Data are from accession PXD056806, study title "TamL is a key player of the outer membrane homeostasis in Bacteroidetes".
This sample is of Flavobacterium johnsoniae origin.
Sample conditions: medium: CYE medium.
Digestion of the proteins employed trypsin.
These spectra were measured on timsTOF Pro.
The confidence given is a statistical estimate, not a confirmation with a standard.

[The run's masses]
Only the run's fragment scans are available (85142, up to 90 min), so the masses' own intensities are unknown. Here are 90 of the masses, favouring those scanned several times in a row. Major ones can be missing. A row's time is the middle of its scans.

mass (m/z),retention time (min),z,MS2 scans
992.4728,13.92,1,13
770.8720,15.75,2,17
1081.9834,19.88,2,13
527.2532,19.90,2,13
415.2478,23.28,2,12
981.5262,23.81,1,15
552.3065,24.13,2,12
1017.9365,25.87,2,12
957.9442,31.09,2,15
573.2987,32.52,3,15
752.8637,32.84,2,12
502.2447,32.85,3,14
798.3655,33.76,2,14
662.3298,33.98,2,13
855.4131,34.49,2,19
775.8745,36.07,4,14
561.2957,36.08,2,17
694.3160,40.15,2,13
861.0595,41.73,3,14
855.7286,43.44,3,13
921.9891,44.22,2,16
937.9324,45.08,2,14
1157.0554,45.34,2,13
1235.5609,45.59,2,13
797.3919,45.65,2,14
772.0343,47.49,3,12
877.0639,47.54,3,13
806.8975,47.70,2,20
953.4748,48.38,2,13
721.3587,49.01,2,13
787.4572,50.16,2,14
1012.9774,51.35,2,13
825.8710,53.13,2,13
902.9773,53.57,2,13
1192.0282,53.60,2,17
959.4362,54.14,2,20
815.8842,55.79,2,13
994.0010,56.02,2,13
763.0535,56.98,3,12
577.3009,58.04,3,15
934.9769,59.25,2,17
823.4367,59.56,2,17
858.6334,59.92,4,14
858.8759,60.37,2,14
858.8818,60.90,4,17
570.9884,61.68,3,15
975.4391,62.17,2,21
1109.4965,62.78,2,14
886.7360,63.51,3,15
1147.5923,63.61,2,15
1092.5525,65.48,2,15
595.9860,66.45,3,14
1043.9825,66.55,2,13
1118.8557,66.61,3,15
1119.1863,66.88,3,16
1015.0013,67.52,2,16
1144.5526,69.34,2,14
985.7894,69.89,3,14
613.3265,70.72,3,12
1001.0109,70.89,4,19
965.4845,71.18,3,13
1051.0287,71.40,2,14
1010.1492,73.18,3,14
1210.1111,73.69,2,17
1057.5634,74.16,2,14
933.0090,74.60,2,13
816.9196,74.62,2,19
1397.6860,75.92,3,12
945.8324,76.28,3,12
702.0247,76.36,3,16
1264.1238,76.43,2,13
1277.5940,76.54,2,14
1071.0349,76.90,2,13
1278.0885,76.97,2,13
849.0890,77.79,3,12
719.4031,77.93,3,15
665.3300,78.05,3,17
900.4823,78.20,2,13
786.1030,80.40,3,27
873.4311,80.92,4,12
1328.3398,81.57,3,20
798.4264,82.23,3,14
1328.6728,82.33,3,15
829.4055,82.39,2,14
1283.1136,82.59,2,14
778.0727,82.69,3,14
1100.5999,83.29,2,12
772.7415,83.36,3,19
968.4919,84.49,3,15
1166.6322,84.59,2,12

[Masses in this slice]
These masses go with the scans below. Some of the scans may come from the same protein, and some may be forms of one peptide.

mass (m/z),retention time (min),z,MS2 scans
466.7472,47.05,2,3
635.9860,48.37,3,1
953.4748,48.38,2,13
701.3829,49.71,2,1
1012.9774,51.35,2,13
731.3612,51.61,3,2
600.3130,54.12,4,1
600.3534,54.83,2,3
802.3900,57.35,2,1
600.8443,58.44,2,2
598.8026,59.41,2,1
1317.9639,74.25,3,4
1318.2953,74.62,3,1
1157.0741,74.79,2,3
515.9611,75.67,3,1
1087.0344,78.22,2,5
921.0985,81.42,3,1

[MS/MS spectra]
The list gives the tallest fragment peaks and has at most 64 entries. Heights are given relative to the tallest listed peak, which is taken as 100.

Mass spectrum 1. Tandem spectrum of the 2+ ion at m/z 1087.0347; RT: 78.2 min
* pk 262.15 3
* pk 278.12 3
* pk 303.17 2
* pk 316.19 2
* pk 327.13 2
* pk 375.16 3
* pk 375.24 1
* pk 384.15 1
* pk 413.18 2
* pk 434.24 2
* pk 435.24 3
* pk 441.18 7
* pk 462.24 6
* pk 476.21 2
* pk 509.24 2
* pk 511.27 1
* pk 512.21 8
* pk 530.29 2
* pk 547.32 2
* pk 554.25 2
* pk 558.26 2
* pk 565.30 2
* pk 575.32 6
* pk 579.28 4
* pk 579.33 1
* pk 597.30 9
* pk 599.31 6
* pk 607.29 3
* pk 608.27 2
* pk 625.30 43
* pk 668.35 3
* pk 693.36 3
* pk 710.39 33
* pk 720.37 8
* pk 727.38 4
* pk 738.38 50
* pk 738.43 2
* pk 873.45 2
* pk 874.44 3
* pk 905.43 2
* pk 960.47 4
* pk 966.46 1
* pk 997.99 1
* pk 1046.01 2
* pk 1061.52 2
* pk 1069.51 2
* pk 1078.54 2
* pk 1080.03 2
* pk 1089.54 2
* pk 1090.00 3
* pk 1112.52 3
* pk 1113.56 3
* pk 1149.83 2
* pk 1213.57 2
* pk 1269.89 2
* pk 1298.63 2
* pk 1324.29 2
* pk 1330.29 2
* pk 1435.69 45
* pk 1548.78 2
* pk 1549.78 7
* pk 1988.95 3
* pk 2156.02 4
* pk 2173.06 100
Plausible peptides:
1. AIGGYYIPNYTSFTSYLSR [firm, 99%]
Protein: Long-chain fatty acid transport protein (Fjoh_1412, A5FK27)
Assignments:
ion	m/z
y2+	262.15
y3+	375.24
y7+	873.45
y8+	960.47
y9+	1061.52
y12+	1435.69
y13+	1548.78
y16++	966.46
y17+	1988.95
b5+	462.24
b6+	625.30
b7+	738.38
b10+	1112.52
b11+	1213.57
b6-H2O+	607.29
b7-H2O+	720.37
a5+	434.24
a6+	597.30
a7+	710.39
p-NH3++	1078.54
p+	2173.06
int. YY	327.13
int. GYY	384.15
int. GGYY	441.18
int. PNYT	476.21

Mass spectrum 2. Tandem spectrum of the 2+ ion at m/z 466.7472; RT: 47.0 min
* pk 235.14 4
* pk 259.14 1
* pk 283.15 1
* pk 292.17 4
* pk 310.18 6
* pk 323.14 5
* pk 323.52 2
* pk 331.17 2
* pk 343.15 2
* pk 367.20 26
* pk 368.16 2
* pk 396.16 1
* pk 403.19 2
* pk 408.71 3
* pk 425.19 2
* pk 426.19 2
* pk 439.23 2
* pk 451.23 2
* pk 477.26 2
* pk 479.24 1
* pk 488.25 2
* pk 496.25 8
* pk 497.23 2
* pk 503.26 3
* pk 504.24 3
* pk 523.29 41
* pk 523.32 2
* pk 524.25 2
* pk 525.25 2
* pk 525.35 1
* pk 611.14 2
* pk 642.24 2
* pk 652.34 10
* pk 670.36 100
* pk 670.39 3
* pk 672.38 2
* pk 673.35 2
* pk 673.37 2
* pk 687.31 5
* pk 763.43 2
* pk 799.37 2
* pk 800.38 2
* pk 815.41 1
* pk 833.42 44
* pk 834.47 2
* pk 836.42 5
Plausible peptides:
1. VYFGVGYK [firm, 99%]
Protein: Long-chain fatty acid transport protein (Fjoh_1412, A5FK27)
Assignments:
ion	m/z
y2+	310.18
y3+	367.20
y5+	523.29
y6+	670.36
y7+	833.42
y2-H2O+	292.17
a2+	235.14
int. YFG	368.16

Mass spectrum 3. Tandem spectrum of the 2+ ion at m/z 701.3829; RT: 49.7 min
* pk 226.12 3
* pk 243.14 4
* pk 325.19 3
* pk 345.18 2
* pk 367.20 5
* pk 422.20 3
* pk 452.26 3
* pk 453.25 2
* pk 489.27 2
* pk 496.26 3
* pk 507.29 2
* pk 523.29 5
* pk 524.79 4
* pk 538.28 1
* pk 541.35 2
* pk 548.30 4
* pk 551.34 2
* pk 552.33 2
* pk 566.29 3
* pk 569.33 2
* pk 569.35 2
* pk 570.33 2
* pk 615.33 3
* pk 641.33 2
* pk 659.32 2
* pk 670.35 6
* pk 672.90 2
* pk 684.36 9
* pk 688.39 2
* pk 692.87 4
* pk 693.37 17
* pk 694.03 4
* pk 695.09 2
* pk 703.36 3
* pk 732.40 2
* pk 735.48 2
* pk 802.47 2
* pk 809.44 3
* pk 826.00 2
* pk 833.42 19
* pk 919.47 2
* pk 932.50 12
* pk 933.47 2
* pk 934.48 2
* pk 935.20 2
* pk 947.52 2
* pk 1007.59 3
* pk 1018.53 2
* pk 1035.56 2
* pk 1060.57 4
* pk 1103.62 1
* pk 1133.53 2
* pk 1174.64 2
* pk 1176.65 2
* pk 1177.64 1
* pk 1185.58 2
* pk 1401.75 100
Against scan 2, this peptide measures about 469.27 Da heavier. Recurring here: that scan's y3+, y5+, y6+ and y7+.
Plausible peptides:
1. GGINKVYFGVGYK [firm, 99%]
Protein: Long-chain fatty acid transport protein (Fjoh_1412, A5FK27)
Assignments:
ion	m/z
y3+	367.20
y5+	523.29
y6+	670.35
y7+	833.42
y8+	932.50
y9+	1060.57
y10+	1174.64
b6+	569.35
b7+	732.40
b10+	1035.56
b5-H2O+	452.26
b5-NH3+	453.25
b6-H2O+	551.34
b9-NH3+	919.47
b10-NH3+	1018.53
b11-NH3++	538.28
a6+	541.35
p-NH3++	692.87
p+	1401.75

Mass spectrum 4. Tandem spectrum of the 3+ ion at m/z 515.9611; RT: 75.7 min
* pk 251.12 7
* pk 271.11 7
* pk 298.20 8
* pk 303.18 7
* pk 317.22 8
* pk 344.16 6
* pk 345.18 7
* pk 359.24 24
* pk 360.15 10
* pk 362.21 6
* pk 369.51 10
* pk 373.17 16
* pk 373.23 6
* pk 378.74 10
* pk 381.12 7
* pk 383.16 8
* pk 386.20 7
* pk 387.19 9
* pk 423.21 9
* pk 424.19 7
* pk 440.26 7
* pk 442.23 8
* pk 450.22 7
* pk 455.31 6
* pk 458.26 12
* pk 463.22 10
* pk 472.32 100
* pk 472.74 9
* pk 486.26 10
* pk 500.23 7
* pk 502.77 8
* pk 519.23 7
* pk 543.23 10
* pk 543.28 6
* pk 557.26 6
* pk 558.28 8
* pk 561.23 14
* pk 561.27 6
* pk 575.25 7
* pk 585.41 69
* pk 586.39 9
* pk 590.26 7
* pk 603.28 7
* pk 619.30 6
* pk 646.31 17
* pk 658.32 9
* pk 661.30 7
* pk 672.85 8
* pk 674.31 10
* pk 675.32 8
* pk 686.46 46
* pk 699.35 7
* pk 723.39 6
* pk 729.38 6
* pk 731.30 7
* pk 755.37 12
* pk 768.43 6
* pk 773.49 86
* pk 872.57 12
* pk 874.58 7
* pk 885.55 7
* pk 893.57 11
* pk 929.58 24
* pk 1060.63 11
Plausible peptides:
1. LASDVMGVSTLIIAR [firm, 99%]
Protein: Isocitrate lyase (Fjoh_1739, A5FJ46)
Assignments:
ion	m/z
y3+	359.24
y4+	472.32
y5+	585.41
y6+	686.46
y7+	773.49
y8+	872.57
y9+	929.58
y10+	1060.63
b4+	387.19
b5+	486.26
b7+	674.31
y7-NH3++	378.74
y13-NH3++	672.85
b8-H2O+	755.37
a5+	458.26
int. GVST	345.18

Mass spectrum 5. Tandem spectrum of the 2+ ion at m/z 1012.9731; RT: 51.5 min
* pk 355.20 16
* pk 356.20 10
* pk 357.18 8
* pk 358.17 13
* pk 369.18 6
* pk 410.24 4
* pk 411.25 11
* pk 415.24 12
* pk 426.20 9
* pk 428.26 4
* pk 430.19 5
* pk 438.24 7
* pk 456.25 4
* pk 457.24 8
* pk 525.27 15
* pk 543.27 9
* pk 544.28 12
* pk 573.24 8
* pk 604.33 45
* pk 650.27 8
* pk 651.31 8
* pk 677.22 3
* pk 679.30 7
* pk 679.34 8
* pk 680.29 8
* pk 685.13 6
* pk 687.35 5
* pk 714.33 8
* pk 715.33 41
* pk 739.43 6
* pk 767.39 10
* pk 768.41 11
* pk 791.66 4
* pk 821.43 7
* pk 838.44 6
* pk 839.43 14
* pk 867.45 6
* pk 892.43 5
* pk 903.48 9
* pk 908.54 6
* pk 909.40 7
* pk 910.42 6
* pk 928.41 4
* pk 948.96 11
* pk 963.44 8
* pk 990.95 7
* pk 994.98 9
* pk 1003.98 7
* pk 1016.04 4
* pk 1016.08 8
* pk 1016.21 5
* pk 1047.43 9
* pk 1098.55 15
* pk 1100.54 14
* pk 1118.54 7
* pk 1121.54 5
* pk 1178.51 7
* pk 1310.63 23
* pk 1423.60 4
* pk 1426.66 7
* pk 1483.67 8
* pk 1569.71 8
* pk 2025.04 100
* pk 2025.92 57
Plausible peptides:
1. EINVSGDPDPYAYPASTTK [good, 90%]
Protein: Long-chain fatty acid transport protein (Fjoh_1412, A5FK27)
Assignments:
ion	m/z
y6+	604.33
y7+	767.39
y8+	838.44
y10+	1098.55
y12+	1310.63
y15+	1569.71
b3+	357.18
b4+	456.25
b5+	543.27
b7+	715.33
b4-H2O+	438.24
b5-H2O+	525.27
b9-H2O+	909.40
p-H2O++	1003.98
int. NVSG	358.17

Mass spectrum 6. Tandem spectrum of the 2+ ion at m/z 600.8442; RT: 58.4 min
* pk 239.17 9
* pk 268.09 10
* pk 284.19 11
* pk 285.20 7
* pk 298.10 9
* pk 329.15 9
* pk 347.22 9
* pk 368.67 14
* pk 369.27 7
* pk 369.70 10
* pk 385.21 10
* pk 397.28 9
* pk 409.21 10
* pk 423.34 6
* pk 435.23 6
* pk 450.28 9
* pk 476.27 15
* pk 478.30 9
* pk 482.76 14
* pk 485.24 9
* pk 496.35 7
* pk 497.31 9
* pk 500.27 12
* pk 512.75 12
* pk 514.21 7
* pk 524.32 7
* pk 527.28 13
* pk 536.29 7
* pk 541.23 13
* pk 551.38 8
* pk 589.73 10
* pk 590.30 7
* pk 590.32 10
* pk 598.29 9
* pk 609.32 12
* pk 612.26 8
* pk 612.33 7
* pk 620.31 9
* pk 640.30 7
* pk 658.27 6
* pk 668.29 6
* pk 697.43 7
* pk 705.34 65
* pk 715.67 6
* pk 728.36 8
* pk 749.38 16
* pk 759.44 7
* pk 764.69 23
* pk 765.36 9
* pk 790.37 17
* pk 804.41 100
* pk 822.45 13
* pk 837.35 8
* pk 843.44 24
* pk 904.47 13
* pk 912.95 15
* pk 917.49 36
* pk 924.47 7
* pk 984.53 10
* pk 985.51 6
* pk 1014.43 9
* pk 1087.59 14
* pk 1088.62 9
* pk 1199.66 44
Plausible peptides:
1. IGLIVN[Deamidated]NESIK [tentative, 60%]
2. IGLIVNN[Deamidated]ESIK [speculative, 35%]
The fragments leave the site open.
Protein: Long-chain fatty acid transport protein (Fjoh_1412, A5FK27)
Assignments (first sequence):
ion	m/z
y3+	347.22
y4+	476.27
y5+	590.32
y6+	705.34
y7+	804.41
y8+	917.49
y10+	1087.59
b3+	284.19
b4+	397.28
b5+	496.35
b9-NH3+	924.47
int. VN[Deamidated]N	329.15

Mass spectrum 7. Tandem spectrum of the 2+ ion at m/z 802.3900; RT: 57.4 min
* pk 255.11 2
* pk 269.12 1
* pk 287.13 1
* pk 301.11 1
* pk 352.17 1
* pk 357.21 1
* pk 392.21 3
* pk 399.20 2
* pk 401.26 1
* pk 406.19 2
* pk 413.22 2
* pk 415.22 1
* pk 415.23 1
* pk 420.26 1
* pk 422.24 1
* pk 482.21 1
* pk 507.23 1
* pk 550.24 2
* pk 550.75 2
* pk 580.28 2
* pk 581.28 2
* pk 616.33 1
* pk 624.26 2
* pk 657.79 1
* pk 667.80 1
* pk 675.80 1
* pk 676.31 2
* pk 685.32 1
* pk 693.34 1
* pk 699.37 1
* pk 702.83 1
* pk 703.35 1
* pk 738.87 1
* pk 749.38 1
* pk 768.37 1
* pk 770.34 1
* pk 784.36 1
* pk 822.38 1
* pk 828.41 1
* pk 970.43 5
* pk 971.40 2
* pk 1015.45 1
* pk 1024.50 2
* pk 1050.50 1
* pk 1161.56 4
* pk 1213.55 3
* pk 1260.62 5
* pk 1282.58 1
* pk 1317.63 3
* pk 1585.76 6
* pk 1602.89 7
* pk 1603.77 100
Plausible peptides:
1. AGASGVHFEDQLSSAK [good, 90%]
Protein: Isocitrate lyase (Fjoh_1739, A5FJ46)
Assignments:
ion	m/z
y4+	392.21
y9+	1024.50
y10+	1161.56
y10++	581.28
y11+	1260.62
y12+	1317.63
y13++	702.83
b4+	287.13
b7+	580.28
b11++	550.24
y6-NH3+	616.33
b4-H2O+	269.12
b13-NH3+	1282.58
p+	1603.77
b11++ M+1	550.75

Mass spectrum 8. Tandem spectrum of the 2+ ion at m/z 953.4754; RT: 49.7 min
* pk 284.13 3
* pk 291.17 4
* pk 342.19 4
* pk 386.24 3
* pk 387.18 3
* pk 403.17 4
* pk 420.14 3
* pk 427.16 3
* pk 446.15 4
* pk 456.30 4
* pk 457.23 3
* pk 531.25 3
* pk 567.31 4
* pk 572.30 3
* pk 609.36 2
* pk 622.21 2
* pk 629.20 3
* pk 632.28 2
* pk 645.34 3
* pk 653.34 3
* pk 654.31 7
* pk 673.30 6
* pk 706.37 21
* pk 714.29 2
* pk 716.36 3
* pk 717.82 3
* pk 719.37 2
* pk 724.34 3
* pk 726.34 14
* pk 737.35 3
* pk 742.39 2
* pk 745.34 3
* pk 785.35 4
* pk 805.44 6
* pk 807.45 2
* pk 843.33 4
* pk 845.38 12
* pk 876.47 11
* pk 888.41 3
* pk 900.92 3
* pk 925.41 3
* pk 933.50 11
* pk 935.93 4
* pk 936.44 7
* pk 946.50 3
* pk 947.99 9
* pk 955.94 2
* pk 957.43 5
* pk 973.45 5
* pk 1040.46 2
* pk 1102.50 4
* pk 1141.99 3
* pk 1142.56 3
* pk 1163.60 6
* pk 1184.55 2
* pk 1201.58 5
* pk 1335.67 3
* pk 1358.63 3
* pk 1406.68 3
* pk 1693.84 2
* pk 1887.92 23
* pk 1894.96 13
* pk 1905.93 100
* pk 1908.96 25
Plausible peptides:
1. ILDDNTATEGAVSSQLSGK [good, 90%]
Protein: Long-chain fatty acid transport protein (Fjoh_1412, A5FK27)
Assignments:
ion	m/z
y3+	291.17
y7+	706.37
y8+	805.44
y9+	876.47
y10+	933.50
y12+	1163.60
y14+	1335.67
b4+	457.23
b9+	973.45
y4-H2O+	386.24
y15-H2O++	716.36
y18-NH3++	888.41
b6-H2O+	654.31
p+	1905.93

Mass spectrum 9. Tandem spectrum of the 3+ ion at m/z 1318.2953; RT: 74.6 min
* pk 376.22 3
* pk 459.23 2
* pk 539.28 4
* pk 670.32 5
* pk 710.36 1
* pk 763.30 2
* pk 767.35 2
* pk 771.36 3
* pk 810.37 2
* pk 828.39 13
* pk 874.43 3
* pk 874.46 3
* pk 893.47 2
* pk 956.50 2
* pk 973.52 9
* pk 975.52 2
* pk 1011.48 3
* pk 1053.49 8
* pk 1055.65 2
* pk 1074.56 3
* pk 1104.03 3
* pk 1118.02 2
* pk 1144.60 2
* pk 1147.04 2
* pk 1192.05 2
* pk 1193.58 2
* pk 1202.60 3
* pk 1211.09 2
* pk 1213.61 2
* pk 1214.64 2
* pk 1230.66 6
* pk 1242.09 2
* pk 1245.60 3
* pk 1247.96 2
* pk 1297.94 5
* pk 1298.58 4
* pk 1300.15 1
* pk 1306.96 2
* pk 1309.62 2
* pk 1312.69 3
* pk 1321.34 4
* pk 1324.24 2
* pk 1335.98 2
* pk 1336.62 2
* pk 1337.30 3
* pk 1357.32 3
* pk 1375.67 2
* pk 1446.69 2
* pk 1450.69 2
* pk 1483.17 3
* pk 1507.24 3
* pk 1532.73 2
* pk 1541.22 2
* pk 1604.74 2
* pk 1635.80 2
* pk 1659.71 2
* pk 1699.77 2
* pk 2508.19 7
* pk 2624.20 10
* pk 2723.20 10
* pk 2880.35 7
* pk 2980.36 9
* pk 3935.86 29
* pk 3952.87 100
Plausible peptides:
1. ITTTSIEQVTGVQN[Deamidated]GTSESNASTLSGANFDLGTMYQTK [fair, 70%]
2. ITTTSIEQVTGVQ[Deamidated]NGTSESNASTLSGANFDLGTMYQTK [speculative, 10%]
The fragments leave the site open.
Protein: Long-chain fatty acid transport protein (Fjoh_1412, A5FK27), if the peptide is right
Assignments (first sequence):
ion	m/z
y3+	376.22
y4+	539.28
y5+	670.32
y6+	771.36
y7+	828.39
y14+	1532.73
y20++	1053.49
y21++	1118.02
y26+	2723.20
y29+	2980.36
b8+	874.46
b9+	973.52
b10+	1074.56
b12+	1230.66
b25+	2508.19
y7-H2O+	810.37
b9-NH3+	956.50
b12-NH3+	1213.61
b29-NH3+	2880.35
p+	3952.87

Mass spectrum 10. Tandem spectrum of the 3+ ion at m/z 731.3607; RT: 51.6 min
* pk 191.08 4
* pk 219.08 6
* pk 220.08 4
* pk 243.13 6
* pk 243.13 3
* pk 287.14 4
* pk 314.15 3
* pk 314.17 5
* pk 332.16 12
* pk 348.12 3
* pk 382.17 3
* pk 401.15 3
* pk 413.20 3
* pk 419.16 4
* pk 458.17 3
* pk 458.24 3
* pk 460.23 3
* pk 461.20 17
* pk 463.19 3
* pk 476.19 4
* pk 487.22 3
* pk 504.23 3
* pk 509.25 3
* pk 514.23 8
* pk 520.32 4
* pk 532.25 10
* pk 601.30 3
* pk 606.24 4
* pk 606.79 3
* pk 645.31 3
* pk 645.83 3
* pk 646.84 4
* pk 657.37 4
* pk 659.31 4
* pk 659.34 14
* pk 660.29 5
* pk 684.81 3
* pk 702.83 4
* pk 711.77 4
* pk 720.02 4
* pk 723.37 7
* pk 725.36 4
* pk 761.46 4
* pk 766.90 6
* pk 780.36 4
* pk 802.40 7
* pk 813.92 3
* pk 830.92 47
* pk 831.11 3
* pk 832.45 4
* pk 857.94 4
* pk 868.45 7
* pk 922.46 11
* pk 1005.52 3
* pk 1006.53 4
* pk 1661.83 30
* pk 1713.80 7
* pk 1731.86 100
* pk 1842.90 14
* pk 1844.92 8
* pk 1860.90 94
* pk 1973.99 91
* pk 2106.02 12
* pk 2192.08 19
Plausible peptides:
1. SMIEAGASGVHFEDQLSSAKK [firm, 99%]
Protein: Isocitrate lyase (Fjoh_1739, A5FJ46)
Assignments:
ion	m/z
y5+	520.32
y7+	761.46
y9+	1005.52
y13++	723.37
y14++	766.90
y15++	802.40
y16++	830.92
y17+	1731.86
y18+	1860.90
y19+	1973.99
b2+	219.08
b3+	332.16
b4+	461.20
b5+	532.25
b7+	660.29
y17-NH3++	857.94
y18-H2O+	1842.90
y18-NH3++	922.46
b3-H2O+	314.15
b5-H2O+	514.23
a2+	191.08
p-H2O+++	725.36
int. IE	243.13
int. IEA	314.17
y9+ M+1	1006.53

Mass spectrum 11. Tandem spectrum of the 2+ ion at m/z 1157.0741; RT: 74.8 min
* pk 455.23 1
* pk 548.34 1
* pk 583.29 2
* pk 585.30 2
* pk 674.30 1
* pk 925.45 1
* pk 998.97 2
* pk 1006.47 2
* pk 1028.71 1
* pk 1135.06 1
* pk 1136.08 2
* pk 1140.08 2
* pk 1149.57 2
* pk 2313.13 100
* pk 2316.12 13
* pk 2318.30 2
Plausible peptides:
1. HQAFVGTSYFDAVQNTVMIGK [speculative, 30%]
2. HQAFVGTSYFDAVQNTVMLGK [speculative, 30%]
These differ only by I and L, which have the same mass.
Protein: Isocitrate lyase (Fjoh_1739, A5FJ46), if the peptide is right
Assignments (first sequence):
ion	m/z
b5+	583.29
b18++	998.97
p+	2313.13

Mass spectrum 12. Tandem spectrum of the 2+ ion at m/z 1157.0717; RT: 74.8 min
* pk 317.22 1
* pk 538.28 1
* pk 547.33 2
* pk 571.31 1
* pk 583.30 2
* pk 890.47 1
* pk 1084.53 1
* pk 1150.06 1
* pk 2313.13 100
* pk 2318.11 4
Plausible peptides:
1. HQAFVGTSYFDAVQNTVMIGK [speculative, 30%]
2. HQAFVGTSYFDAVQNTVMLGK [speculative, 30%]
These differ only by I and L, which have the same mass.
Protein: Isocitrate lyase (Fjoh_1739, A5FJ46), if the peptide is right
Assignments (first sequence):
ion	m/z
y3+	317.22
y5+	547.33
y8+	890.47
b5+	583.30
p+	2313.13

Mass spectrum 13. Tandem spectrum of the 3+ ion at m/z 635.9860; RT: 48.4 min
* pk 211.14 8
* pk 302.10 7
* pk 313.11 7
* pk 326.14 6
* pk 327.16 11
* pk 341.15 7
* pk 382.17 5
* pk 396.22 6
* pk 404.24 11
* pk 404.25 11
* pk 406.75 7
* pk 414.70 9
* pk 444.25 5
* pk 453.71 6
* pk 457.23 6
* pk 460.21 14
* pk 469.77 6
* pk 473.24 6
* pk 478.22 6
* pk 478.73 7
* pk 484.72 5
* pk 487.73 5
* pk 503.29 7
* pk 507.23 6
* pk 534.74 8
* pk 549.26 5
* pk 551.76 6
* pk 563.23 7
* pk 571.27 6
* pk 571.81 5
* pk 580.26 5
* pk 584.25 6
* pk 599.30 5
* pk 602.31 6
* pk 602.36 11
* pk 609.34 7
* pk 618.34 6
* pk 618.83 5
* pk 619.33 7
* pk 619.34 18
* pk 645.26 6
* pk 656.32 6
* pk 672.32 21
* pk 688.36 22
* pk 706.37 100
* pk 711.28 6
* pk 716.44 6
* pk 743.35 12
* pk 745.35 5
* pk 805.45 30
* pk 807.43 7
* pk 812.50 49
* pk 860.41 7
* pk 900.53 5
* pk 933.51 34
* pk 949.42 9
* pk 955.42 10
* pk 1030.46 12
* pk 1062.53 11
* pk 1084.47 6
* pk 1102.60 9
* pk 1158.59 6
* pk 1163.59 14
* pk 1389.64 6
Same neutral mass as scan 8, at another charge. Shared peaks include that scan's b4+, y7+, y8+, y10+ and y12+.
Plausible peptides:
1. ILDDNTATEGAVSSQLSGK [firm, 99%]
Protein: Long-chain fatty acid transport protein (Fjoh_1412, A5FK27)
Assignments:
ion	m/z
y4+	404.25
y6+	619.34
y7+	706.37
y8+	805.45
y10+	933.51
y11+	1062.53
y12+	1163.59
b4+	457.23
b5+	571.27
b6+	672.32
b7+	743.35
b10+	1030.46
y6-NH3+	602.31
y7-H2O+	688.36
b9-H2O+	955.42
b11-NH3+	1084.47

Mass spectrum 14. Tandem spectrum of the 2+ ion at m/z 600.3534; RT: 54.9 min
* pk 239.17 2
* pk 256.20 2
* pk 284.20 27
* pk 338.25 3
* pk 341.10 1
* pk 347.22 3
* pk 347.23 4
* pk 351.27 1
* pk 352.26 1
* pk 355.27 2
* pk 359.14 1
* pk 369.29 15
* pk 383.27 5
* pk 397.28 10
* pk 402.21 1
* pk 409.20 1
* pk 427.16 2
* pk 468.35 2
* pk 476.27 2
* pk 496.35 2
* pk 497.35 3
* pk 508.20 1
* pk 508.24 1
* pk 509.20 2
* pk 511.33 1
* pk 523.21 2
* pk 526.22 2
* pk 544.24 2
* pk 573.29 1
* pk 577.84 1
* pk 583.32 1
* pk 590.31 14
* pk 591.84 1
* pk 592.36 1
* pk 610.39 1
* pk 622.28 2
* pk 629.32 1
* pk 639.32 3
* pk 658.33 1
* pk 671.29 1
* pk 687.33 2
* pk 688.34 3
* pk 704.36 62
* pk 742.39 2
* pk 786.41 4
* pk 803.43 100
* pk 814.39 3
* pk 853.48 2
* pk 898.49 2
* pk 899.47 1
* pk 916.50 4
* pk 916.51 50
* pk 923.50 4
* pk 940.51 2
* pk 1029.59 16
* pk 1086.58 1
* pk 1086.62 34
Plausible peptides:
1. IGLIVNNESIK [firm, 99%]
Protein: Long-chain fatty acid transport protein (Fjoh_1412, A5FK27)
Assignments:
ion	m/z
y3+	347.23
y4+	476.27
y5+	590.31
y6+	704.36
y7+	803.43
y7++	402.21
y8+	916.51
y9+	1029.59
y10+	1086.62
b3+	284.20
b4+	397.28
b5+	496.35
b6+	610.39
b8+	853.48
b9+	940.51
y5-NH3+	573.29
y6-NH3+	687.33
y7-NH3+	786.41
y8-H2O+	898.49
y8-NH3+	899.47
b9-NH3+	923.50
a3+	256.20
a4+	369.29
a5+	468.35
p-NH3++	591.84
int. GLIV	383.27

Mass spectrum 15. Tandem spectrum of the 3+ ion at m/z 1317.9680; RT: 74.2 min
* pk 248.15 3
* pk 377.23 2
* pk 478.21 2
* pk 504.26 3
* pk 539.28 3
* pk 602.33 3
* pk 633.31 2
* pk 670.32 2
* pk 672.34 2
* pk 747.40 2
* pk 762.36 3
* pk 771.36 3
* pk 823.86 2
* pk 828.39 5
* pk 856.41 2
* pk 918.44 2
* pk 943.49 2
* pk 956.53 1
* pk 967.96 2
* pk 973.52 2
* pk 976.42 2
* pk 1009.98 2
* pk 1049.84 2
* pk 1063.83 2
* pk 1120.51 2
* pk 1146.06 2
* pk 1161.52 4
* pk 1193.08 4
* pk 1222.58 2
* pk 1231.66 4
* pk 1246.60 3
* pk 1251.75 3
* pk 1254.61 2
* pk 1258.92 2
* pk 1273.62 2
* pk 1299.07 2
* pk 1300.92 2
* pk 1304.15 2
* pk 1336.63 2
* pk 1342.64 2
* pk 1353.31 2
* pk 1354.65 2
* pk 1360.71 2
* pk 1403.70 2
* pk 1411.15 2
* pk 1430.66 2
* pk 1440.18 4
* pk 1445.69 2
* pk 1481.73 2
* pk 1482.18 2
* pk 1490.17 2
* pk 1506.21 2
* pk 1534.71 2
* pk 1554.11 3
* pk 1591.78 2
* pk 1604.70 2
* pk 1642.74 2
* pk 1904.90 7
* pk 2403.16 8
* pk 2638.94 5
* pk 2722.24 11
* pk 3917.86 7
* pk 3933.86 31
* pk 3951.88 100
Plausible peptides:
1. ITTTSIEQVTGVQNGTSESNASTLSGANFDLGTMYQTK [good, 90%]
Protein: Long-chain fatty acid transport protein (Fjoh_1412, A5FK27)
Assignments:
ion	m/z
y4+	539.28
y5+	670.32
y6+	771.36
y7+	828.39
y13+	1445.69
y18+	1904.90
y19++	1009.98
y22++	1161.52
y26+	2722.24
y27++	1411.15
y29++	1490.17
b5+	504.26
b9+	973.52
y28-H2O++	1430.66
b24-NH3+	2403.16
p+	3951.88

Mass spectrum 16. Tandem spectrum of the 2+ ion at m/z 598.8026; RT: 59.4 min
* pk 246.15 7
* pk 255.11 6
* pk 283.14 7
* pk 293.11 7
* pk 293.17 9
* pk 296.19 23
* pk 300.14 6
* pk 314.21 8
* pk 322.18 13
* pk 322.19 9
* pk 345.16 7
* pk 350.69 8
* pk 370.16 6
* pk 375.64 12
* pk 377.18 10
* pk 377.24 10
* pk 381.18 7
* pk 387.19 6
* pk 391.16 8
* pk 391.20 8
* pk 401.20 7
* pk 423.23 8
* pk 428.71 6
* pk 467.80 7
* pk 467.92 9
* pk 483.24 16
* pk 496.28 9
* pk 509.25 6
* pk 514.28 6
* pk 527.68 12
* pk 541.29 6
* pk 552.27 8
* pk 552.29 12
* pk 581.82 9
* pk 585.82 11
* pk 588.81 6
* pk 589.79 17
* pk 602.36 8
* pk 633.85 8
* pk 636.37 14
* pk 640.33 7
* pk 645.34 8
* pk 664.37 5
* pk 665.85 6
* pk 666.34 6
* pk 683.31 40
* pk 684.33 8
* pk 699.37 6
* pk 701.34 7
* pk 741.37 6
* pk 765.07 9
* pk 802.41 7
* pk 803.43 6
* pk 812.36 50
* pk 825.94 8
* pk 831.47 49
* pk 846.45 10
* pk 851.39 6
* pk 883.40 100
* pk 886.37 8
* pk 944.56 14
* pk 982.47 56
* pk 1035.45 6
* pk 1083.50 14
Plausible peptides:
1. LTVAEMETFR [firm, 99%]
Protein: Isocitrate lyase (Fjoh_1739, A5FJ46)
Assignments:
ion	m/z
y2+	322.18
y3+	423.23
y4+	552.27
y5+	683.31
y6+	812.36
y7+	883.40
y8+	982.47
y9+	1083.50
b3+	314.21
b5+	514.28
b6+	645.34
b3-H2O+	296.19
b5-H2O+	496.28
p-H2O++	589.79

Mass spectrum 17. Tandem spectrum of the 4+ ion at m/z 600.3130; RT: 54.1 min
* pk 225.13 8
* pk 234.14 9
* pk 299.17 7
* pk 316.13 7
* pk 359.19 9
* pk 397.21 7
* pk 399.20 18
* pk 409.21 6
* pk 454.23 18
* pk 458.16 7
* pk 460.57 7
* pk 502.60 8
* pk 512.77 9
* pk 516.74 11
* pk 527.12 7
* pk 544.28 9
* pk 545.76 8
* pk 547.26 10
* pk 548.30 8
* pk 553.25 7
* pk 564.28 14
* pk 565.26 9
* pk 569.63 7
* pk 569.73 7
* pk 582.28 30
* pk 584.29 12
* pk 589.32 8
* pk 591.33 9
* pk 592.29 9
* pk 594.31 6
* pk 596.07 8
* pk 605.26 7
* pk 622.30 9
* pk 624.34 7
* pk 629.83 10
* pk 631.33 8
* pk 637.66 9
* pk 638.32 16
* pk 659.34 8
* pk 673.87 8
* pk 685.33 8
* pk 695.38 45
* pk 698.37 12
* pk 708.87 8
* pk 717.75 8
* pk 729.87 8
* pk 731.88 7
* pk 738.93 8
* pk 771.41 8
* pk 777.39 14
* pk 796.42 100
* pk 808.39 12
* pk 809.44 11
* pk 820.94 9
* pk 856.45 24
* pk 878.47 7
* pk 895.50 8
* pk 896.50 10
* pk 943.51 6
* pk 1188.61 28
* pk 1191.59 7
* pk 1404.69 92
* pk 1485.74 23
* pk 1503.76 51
Plausible peptides:
1. WKGVERPYTASEVVTLQGSYK [good, 90%]
Protein: Isocitrate lyase (Fjoh_1739, A5FJ46)
Assignments:
ion	m/z
y3+	397.21
y4+	454.23
y5+	582.28
y6+	695.38
y7+	796.42
y8+	895.50
b10+	1188.61
b11++	638.32
b12+	1404.69
b13+	1503.76
y5-H2O+	564.28
y5-NH3+	565.26
y8-NH3+	878.47
b13-H2O+	1485.74
p-NH3++++	596.07
int. LQG	299.17

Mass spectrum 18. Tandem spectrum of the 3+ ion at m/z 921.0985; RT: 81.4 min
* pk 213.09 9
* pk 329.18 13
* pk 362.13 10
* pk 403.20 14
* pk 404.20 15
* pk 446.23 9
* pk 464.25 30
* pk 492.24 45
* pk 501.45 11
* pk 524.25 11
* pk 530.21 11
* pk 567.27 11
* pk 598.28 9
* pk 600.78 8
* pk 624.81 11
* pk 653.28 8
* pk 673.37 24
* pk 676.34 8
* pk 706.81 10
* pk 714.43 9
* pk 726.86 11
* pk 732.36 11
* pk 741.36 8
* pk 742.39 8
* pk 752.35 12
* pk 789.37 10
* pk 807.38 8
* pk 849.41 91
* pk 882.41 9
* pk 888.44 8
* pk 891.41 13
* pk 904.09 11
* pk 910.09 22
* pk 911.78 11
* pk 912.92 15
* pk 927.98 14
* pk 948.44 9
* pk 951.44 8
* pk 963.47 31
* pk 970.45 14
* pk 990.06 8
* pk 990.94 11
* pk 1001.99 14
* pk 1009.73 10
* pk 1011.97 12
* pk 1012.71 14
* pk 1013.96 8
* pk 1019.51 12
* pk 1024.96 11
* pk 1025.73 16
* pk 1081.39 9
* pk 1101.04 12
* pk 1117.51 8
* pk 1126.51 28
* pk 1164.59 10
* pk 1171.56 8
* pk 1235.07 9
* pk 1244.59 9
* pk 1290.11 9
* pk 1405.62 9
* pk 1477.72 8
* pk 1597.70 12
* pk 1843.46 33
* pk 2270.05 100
Plausible peptides:
1. GLSYAPYADLIWMETSNPDLDYAR [good, 90%]
Protein: Isocitrate lyase (Fjoh_1739, A5FJ46)
Assignments:
ion	m/z
y4+	524.25
y6+	752.35
y7+	849.41
y8+	963.47
y13+	1597.70
y19+	2270.05
b5+	492.24
b11+	1164.59
y10-H2O++	567.27
y19-H2O++	1126.51
b4-H2O+	403.20
a5+	464.25

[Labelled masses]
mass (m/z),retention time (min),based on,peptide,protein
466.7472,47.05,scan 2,VYFGVGYK,Long-chain fatty acid transport protein (A5FK27)
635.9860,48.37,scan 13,ILDDNTATEGAVSSQLSGK,Long-chain fatty acid transport protein (A5FK27)
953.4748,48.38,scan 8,ILDDNTATEGAVSSQLSGK,Long-chain fatty acid transport protein (A5FK27)
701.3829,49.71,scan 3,GGINKVYFGVGYK,Long-chain fatty acid transport protein (A5FK27)
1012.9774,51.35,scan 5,EINVSGDPDPYAYPASTTK,Long-chain fatty acid transport protein (A5FK27)
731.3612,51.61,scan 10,SMIEAGASGVHFEDQLSSAKK,Isocitrate lyase (A5FJ46)
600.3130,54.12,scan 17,WKGVERPYTASEVVTLQGSYK,Isocitrate lyase (A5FJ46)
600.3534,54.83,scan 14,IGLIVNNESIK,Long-chain fatty acid transport protein (A5FK27)
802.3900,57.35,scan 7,AGASGVHFEDQLSSAK,Isocitrate lyase (A5FJ46)
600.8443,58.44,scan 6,IGLIVN[Deamidated]NESIK (site uncertain),Long-chain fatty acid transport protein (A5FK27)
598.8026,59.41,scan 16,LTVAEMETFR,Isocitrate lyase (A5FJ46)
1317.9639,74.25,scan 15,ITTTSIEQVTGVQNGTSESNASTLSGANFDLGTMYQTK,Long-chain fatty acid transport protein (A5FK27)
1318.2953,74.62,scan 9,ITTTSIEQVTGVQN[Deamidated]GTSESNASTLSGANFDLGTMYQTK (uncertain),"Long-chain fatty acid transport protein (A5FK27), if the peptide is right"
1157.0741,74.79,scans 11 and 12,HQAFVGTSYFDAVQNTVMIGK (only a guess),"Isocitrate lyase (A5FJ46), if the peptide is right"
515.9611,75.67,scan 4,LASDVMGVSTLIIAR,Isocitrate lyase (A5FJ46)
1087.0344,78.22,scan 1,AIGGYYIPNYTSFTSYLSR,Long-chain fatty acid transport protein (A5FK27)
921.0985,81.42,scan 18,GLSYAPYADLIWMETSNPDLDYAR,Isocitrate lyase (A5FJ46)

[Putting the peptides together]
- Scans 1, 2, 3, 5, 6, 8, 13, 14 and 15: 7 peptides of Long-chain fatty acid transport protein (Fjoh_1412, A5FK27). These scans cover residues 127-158, 176-213, 239-257, 309-327 and 339-349 of its 409 residues. Scan 9 may belong here too.
- Scans 4, 7, 10, 16, 17 and 18: 6 peptides of Isocitrate lyase (Fjoh_1739, A5FJ46). These scans cover residues 21-41, 168-188, 212-226, 270-293 and 322-331 of its 426 residues. Scans 11 and 12 may belong here too.